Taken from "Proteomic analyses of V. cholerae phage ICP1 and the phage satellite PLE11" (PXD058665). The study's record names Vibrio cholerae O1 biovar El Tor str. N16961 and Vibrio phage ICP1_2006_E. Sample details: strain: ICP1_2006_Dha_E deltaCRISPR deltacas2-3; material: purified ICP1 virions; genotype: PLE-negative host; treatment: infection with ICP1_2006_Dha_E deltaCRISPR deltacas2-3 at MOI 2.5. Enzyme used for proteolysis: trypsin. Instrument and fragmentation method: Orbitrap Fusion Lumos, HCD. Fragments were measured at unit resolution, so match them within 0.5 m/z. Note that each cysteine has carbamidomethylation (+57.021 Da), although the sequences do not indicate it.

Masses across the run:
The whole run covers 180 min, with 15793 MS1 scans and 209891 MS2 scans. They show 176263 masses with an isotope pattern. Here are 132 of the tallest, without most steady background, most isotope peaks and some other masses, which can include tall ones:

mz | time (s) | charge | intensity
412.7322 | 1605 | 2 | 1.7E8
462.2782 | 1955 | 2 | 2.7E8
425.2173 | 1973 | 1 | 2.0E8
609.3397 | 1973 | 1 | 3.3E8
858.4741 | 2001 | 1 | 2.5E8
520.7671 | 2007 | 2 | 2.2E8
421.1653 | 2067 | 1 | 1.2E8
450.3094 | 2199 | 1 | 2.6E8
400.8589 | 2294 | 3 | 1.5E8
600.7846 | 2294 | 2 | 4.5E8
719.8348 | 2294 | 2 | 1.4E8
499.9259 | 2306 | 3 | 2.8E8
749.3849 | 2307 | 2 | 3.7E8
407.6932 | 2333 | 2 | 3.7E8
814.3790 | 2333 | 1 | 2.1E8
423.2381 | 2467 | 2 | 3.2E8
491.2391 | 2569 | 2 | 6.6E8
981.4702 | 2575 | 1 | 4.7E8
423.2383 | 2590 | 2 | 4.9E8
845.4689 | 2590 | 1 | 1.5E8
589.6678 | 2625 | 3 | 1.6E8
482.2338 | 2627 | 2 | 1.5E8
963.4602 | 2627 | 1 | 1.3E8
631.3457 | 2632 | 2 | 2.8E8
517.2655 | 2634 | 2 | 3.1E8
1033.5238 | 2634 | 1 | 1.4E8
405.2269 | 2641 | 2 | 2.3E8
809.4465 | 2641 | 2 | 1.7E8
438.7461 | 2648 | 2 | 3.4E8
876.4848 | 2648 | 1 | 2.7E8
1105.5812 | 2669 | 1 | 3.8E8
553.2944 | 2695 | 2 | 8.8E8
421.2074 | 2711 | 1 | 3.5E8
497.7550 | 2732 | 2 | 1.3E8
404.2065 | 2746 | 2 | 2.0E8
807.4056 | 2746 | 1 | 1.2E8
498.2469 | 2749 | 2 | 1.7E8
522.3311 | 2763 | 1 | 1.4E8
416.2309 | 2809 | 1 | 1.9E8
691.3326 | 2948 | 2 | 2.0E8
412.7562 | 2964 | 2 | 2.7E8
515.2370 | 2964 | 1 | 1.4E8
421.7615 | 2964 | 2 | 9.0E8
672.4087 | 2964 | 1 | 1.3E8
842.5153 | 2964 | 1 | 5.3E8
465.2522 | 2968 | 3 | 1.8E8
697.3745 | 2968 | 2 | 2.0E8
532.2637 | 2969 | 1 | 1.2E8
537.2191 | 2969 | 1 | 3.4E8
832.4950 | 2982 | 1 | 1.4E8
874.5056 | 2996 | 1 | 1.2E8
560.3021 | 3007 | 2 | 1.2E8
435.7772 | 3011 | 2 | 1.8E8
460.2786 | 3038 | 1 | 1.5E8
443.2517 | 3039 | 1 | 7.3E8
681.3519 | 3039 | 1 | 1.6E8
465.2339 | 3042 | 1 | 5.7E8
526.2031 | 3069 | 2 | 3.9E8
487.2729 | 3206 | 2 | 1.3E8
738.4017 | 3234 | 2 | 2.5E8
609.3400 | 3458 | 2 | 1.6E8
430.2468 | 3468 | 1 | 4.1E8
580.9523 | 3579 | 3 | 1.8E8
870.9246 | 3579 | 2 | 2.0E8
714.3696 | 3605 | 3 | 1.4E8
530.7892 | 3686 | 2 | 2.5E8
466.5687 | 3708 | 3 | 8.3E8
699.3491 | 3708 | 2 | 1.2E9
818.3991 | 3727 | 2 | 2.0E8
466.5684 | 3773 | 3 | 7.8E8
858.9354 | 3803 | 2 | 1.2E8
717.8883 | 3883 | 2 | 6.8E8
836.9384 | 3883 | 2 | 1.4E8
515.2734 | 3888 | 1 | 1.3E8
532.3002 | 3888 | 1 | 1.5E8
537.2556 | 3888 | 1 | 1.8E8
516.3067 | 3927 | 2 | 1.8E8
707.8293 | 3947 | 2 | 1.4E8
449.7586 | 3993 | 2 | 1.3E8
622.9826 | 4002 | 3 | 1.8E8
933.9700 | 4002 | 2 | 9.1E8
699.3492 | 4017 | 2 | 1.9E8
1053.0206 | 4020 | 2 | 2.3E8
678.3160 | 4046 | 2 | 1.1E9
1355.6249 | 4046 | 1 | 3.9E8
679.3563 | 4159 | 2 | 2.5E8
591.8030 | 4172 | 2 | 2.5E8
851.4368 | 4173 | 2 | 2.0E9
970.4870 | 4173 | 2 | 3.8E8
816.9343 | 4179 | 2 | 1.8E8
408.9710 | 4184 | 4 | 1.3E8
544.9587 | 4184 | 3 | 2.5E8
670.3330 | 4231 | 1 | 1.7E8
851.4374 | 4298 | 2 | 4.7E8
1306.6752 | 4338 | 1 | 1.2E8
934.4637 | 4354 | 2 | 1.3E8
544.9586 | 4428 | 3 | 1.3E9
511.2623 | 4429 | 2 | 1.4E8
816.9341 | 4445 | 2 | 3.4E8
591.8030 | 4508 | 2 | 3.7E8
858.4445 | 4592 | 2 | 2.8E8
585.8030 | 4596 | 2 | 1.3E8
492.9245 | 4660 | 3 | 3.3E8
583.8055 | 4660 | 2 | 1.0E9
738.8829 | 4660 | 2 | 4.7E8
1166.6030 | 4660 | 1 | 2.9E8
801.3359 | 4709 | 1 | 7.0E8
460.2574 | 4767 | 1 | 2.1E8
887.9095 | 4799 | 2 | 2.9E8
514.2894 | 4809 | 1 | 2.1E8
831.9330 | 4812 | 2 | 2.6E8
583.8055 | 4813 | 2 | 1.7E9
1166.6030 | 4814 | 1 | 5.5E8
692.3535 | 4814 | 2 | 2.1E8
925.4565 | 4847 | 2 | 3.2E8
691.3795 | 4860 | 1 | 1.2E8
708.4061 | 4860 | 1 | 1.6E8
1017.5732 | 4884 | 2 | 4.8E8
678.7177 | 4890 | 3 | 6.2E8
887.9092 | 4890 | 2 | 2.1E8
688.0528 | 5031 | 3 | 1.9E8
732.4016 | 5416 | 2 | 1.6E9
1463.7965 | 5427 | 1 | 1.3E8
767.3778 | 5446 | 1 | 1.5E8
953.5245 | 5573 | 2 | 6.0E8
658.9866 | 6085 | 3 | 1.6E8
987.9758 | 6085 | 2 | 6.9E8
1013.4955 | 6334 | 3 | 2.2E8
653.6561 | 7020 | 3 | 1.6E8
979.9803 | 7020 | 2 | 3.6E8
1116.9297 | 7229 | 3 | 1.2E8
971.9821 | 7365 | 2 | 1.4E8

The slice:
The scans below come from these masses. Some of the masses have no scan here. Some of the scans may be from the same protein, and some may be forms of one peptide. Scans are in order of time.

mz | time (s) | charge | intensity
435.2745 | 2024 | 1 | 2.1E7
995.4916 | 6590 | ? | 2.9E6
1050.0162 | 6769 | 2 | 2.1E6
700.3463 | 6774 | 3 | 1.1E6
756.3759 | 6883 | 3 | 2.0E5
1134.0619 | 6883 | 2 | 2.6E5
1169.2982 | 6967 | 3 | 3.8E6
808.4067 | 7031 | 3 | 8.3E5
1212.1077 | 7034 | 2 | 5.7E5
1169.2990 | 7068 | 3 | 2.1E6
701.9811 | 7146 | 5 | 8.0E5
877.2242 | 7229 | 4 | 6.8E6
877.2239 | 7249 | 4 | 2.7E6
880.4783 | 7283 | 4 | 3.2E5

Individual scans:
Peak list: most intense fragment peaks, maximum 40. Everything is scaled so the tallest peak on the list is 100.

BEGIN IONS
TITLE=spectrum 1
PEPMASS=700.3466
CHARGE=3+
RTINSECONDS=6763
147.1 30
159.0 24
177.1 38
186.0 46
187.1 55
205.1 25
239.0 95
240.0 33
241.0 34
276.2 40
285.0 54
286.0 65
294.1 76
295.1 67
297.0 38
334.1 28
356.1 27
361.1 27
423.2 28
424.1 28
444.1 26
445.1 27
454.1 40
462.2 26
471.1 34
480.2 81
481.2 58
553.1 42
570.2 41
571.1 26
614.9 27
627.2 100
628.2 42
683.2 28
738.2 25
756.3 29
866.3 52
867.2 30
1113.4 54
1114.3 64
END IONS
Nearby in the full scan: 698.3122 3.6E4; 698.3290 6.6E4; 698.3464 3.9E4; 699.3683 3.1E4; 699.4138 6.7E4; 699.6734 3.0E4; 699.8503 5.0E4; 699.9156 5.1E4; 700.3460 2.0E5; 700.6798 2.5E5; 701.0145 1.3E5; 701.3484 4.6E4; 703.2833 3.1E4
Ion assignments: 147.1 y1 +K, 294.1 y2 +F, 423.2 y3 +E, 480.2 y4 +G, 627.2 y5 +F, 1113.4 y9, 187.1 b2 +AD, 286.0 b3 +V, 471.1 b5 +AN, 570.2 b6 +V, 276.2 y2-H2O, 462.2 y4-H2O, 738.2 y6-NH3, 756.3 y13-H2O(2+), 454.1 b5-NH3, 159.0 a2, 628.2 y5+i
Top hit: ADVANVVGFIDDQQFGEFK
Match probability: 0.99

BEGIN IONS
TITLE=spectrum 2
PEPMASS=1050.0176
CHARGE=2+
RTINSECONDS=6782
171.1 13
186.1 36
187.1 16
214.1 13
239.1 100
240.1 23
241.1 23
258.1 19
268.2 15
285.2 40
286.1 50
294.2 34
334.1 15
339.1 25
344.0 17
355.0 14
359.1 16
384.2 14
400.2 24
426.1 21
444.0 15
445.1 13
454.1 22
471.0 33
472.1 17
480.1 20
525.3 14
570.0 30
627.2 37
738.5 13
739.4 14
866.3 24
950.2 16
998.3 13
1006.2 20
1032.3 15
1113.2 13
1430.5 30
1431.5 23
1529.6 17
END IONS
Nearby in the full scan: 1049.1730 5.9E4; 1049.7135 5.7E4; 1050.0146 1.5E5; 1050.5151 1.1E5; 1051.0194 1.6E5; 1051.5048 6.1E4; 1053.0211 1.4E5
The same neutral mass as scan 1, at another charge and at about the same time. The peaks in common include that scan's b3, b5, b6, y2, y4, y5 and y9.
Ion assignments: 294.2 y2 +FK, 480.1 y4 +GE, 627.2 y5 +F, 998.3 y8 +DQQ, 1113.2 y9 +D, 1430.5 y12 +GFI, 1529.6 y13 +V, 286.1 b3 +ADV, 471.0 b5 +AN, 570.0 b6 +V, 866.3 y7-NH3, 268.2 b3-H2O, 339.1 b4-H2O, 454.1 b5-NH3, 258.1 a3, 1431.5 y12+i
Top hit: ADVANVVGFIDDQQFGEFK
Match probability: 0.99

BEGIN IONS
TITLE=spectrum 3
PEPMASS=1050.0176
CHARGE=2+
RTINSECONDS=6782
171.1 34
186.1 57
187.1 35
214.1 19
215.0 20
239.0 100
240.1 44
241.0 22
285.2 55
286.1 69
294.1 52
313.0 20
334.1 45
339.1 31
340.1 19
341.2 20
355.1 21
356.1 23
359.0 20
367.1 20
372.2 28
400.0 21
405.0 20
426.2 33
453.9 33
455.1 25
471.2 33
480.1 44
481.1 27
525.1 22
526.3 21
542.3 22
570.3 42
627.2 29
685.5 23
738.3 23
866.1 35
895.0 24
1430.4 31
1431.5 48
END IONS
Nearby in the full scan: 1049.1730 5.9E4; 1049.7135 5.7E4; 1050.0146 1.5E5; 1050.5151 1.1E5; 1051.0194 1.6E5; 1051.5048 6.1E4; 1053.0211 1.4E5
Same precursor as scan 2 and at about the same time. The peaks in common include that scan's b3, b5, b6, y2, y4, y5 and y12.
Ion assignments: 294.1 y2 +FK, 480.1 y4 +GE, 627.2 y5 +F, 1430.4 y12, 286.1 b3 +ADV, 471.2 b5 +AN, 570.3 b6 +V, 738.3 y6-NH3, 339.1 b4-H2O, 542.3 a6
Top hit: ADVANVVGFIDDQQFGEFK
Match probability: 0.90

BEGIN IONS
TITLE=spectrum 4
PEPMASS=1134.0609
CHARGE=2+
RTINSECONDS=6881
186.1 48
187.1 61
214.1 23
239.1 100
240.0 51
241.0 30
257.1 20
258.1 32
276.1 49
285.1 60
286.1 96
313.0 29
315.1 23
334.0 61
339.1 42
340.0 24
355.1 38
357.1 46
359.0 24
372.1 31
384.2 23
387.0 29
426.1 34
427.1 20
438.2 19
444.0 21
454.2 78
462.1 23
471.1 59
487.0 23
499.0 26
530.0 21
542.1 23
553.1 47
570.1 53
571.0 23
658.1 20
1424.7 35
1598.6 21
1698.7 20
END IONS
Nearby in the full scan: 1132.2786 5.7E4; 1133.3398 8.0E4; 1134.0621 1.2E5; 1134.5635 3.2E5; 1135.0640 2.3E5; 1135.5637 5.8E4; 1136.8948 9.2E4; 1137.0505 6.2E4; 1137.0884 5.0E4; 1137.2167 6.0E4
Compared with scan 2, the neutral mass is about 168.09 Da heavier. Recurring here: that scan's b3, b5 and b6. Shifted by that mass: that scan's y2 to 462.1 (y4 here), y12 to 1598.6 (y14 here).
Ion assignments: 187.1 y2 +PA, 315.1 y3 +K, 462.1 y4 +F, 1598.6 y14, 286.1 b3 +ADV, 357.1 b4 +A, 471.1 b5 +N, 570.1 b6 +V, 339.1 b4-H2O, 454.2 b5-NH3, 258.1 a3, 571.0 b6+i
Top hit: ADVANVVGFIDDQQFGEFKPA
Match probability: 0.90

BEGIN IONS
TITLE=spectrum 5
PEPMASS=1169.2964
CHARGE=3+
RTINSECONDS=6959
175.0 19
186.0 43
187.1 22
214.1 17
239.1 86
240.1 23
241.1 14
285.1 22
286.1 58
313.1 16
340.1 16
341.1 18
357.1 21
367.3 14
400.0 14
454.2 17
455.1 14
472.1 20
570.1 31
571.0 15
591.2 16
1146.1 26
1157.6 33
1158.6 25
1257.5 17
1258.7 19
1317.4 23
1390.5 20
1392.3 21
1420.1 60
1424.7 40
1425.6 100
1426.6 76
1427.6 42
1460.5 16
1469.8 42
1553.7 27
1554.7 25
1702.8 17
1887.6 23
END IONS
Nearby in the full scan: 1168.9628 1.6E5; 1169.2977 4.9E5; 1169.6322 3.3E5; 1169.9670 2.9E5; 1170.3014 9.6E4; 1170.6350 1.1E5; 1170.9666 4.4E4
Ion assignments: 175.0 y1 +R, 1157.6 y11, 1424.7 y14 +PAV, 1390.5 y25(2+), 286.1 b3 +ADV, 357.1 b4 +A, 472.1 b5 +N[Deamidated], 285.1 y2-H2O, 454.2 b5-H2O, 1158.6 y11+i
Top hit: ADVAN[Deamidated]VVGFIDDQQFGEFKPAVGTTALVNVVKR
Match probability: 0.20
Next best: ADVANVVGFIDDQQFGEFKPAVGTTALVN[Deamidated]VVKR (0.10)
Same sequence; the site is what is uncertain.

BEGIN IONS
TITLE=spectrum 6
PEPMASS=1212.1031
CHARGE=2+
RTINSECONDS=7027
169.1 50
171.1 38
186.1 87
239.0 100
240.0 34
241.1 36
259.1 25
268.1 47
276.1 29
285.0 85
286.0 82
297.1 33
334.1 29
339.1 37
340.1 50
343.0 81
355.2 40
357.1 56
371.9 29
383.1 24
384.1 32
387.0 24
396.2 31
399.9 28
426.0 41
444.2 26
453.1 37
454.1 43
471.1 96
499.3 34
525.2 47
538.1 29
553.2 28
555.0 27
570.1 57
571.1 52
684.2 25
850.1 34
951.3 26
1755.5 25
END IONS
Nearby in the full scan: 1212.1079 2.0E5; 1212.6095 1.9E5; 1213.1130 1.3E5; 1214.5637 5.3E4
Relative to scan 4, the neutral mass is about 156.08 Da heavier. The peaks in common include scan 4's b4 and b6. Moved by the same mass: scan 4's y2 to 343.0 (y4 here).
Ion assignments: 343.0 y4, 951.3 y9, 357.1 b4, 570.1 b6 +NV, 339.1 b4-H2O, 553.2 b6-NH3, 453.1 b5-H2O or y5-H2O, 454.1 b5-NH3 or y5-NH3, 471.1 b5 or y5
Top hit: ADVANVVGFIDDQQFGEFKPAVG
Match probability: 0.90

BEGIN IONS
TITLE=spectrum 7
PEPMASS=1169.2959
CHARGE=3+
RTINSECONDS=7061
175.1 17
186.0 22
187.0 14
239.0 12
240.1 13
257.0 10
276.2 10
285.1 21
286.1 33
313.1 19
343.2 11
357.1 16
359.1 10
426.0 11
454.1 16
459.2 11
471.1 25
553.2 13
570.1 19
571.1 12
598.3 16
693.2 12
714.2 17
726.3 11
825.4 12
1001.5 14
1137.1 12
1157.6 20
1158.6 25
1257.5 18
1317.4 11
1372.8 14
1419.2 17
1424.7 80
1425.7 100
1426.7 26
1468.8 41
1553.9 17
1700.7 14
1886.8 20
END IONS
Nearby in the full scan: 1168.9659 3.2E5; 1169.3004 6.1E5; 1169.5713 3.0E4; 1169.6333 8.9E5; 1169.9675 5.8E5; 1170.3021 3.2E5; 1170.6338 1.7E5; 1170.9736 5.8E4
Ion assignments: 175.1 y1 +R, 1158.6 y11, 1257.5 y12 +V, 1425.7 y14 +PA, 1553.9 y15 +K, 1700.7 y16 +F, 1886.8 y18 +GE, 1317.4 y24(2+), 1419.2 y26(2+) +GF, 1468.8 y27(2+) +V, 286.1 b3 +ADV, 357.1 b4 +A, 471.1 b5 +N, 570.1 b6 +V, 726.3 b8 +VG, 285.1 y2-H2O, 598.3 y5-H2O, 454.1 b5-NH3, 553.2 b6-NH3, 1137.1 y21-NH3(2+) or y21-H2O(2+), 1426.7 y14+i
Top hit: ADVANVVGFIDDQQFGEFKPAVGTTALVN[Deamidated]VVKR
Match probability: 0.20
Next best: ADVANVVGFIDDQ[Deamidated]QFGEFKPAVGTTALVNVVKR (0.10); ADVANVVGFIDDQQ[Deamidated]FGEFKPAVGTTALVNVVKR (0.10)
Same sequence; the site is what is uncertain.

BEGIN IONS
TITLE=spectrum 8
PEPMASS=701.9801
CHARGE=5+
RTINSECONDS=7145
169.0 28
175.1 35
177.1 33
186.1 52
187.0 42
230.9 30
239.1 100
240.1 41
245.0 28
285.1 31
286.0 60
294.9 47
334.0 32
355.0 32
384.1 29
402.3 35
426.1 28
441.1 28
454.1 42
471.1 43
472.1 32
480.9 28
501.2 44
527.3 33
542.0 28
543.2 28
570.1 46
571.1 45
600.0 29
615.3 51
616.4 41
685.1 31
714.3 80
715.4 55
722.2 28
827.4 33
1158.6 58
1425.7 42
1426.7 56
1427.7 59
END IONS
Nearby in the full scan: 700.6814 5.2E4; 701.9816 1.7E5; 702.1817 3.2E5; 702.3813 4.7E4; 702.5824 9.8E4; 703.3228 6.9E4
Compared with scan 4, this peptide measures about 1238.76 Da heavier. Shared peaks include scan 4's b3, b5 and b6. Shifted by that mass: scan 4's y2 to 1425.7 (y14 here).
Ion assignments: 175.1 y1 +R, 402.3 y3 +VK, 501.2 y4 +V, 1158.6 y11, 1425.7 y14 +PAV, 286.0 b3 +ADV, 471.1 b5 +AN, 570.1 b6 +V, 285.1 y2-H2O, 384.1 y3-H2O, 169.0 b2-H2O
Top hit: ADVANVVGFIDDQQFGEFKPAVGTTALVN[Deamidated]VVKR
Match probability: 0.55
Next best: ADVANVVGFIDDQQFGEFKPAVGTTALVNVVKR picked at isotope +1 (0.15)
The extra dalton could be deamidation or an isotope peak.

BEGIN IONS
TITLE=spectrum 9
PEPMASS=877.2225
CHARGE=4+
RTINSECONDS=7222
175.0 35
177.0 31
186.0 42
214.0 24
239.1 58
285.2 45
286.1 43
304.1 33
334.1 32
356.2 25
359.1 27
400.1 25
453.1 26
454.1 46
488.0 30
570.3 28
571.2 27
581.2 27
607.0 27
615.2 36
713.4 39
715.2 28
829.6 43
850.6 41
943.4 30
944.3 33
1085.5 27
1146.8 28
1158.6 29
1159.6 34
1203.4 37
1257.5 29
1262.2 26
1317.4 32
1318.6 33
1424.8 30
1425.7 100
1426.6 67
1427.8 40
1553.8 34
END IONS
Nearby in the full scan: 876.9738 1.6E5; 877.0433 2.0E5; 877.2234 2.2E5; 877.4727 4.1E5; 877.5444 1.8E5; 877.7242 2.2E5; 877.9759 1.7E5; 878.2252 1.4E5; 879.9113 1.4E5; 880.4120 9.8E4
Ion assignments: 175.0 y1 +R, 715.2 y6, 1158.6 y11, 1257.5 y12 +V, 1425.7 y14 +PA, 713.4 y14(2+), 1553.8 y15 +K, 850.6 y16(2+) +F, 944.3 y18(2+) +GE, 1317.4 y24(2+), 570.3 b6, 285.2 y2-H2O, 453.1 b5-H2O, 454.1 b5-NH3, 1203.4 y22(2+) or b23(2+), 1426.6 y14+i
Top hit: ADVANVVGFIDDQQFGEFKPAVGTTALVN[Deamidated]VVKR
Match probability: 0.30

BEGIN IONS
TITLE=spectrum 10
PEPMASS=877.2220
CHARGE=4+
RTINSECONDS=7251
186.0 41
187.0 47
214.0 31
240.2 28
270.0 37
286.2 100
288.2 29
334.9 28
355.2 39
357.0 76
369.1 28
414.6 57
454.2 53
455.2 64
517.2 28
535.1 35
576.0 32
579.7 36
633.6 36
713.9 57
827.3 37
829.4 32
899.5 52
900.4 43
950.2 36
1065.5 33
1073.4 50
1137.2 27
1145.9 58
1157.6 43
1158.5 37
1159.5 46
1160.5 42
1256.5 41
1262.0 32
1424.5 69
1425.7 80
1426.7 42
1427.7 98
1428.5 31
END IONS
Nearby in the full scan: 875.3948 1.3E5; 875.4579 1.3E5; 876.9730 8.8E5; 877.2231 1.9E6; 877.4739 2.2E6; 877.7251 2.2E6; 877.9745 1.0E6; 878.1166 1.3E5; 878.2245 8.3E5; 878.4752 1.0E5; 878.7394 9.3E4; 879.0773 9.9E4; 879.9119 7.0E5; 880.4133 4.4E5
Ion assignments: 414.6 y7(2+), 899.5 y8 +A, 1425.7 y14, 187.0 b2 +AD, 357.0 b4 +VA, 334.9 b7(2+) +NVV, 1145.9 y21(2+) or y32(3+), 1426.7 y14+i
Top hit: ADVANVVGFIDDQQFGEFKPAVGTTALVN[Deamidated]VVKR
Match probability: 0.65

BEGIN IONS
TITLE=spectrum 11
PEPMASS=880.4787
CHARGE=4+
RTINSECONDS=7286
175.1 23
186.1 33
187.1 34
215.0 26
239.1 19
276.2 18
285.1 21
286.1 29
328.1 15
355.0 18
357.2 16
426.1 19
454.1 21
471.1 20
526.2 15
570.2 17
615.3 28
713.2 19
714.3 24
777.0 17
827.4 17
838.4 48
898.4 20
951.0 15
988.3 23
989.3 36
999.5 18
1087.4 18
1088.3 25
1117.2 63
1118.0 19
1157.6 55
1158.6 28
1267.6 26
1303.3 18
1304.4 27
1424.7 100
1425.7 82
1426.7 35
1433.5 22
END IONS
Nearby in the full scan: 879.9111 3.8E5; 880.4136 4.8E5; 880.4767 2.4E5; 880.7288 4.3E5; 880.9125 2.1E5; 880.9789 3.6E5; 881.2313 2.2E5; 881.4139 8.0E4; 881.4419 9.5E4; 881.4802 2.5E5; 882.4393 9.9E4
Relative to scan 1, the neutral mass is about 1419.87 Da heavier. The peaks in common include that scan's b2, b5 and b6.
Ion assignments: 175.1 y1 +R, 615.3 y5, 714.3 y6 +V, 827.4 y7 +L, 898.4 y8 +A, 999.5 y9 +T, 1157.6 y11 +GT, 1424.7 y14 +PAV, 777.0 y15(2+) +K, 1088.3 y20(2+), 1267.6 y23(2+) +DDQ, 187.1 b2 +AD, 471.1 b5 +VAN, 570.2 b6 +V, 285.1 y2-H2O, 454.1 b5-NH3, 286.1 b3 or y2-NH3, 951.0 y26(3+) or y18(2+), 1158.6 y11+i
Top hit: ADVANVVGFIDDQQFGE[Methyl]FKPAVGTTALVNVVKR
Match probability: 0.75

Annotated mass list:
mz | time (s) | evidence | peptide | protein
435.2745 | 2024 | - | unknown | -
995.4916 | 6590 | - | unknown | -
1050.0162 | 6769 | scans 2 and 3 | ADVANVVGFIDDQQFGEFK | ORF123
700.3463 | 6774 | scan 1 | ADVANVVGFIDDQQFGEFK | ORF123
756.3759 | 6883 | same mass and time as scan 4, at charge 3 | ADVANVVGFIDDQQFGEFKPA | ORF123
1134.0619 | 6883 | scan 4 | ADVANVVGFIDDQQFGEFKPA | ORF123
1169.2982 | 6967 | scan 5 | ADVAN[Deamidated]VVGFIDDQQFGEFKPAVGTTALVNVVKR (only a guess) | ORF123, if the peptide is right
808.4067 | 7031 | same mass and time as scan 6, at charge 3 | ADVANVVGFIDDQQFGEFKPAVG | ORF123
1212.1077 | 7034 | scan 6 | ADVANVVGFIDDQQFGEFKPAVG | ORF123
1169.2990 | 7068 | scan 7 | ADVANVVGFIDDQQFGEFKPAVGTTALVN[Deamidated]VVKR (only a guess) | ORF123, if the peptide is right
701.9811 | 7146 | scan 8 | ADVANVVGFIDDQQFGEFKPAVGTTALVN[Deamidated]VVKR (uncertain) | ORF123, if the peptide is right
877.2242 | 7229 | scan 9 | ADVANVVGFIDDQQFGEFKPAVGTTALVN[Deamidated]VVKR (only a guess) | ORF123, if the peptide is right
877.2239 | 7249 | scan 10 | ADVANVVGFIDDQQFGEFKPAVGTTALVN[Deamidated]VVKR (uncertain) | ORF123, if the peptide is right
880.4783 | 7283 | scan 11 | ADVANVVGFIDDQQFGE[Methyl]FKPAVGTTALVNVVKR (uncertain) | ORF123, if the peptide is right

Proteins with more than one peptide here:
- Scans 1, 2, 3, 4 and 6: 3 peptides of Uncharacterized protein ORF123 (ORF123, F1D1E6, Vibrio phage ICP1). These scans cover residues 47-69 of its 127 residues. Scans 5, 7, 8, 9, 10 and 11 may belong here too.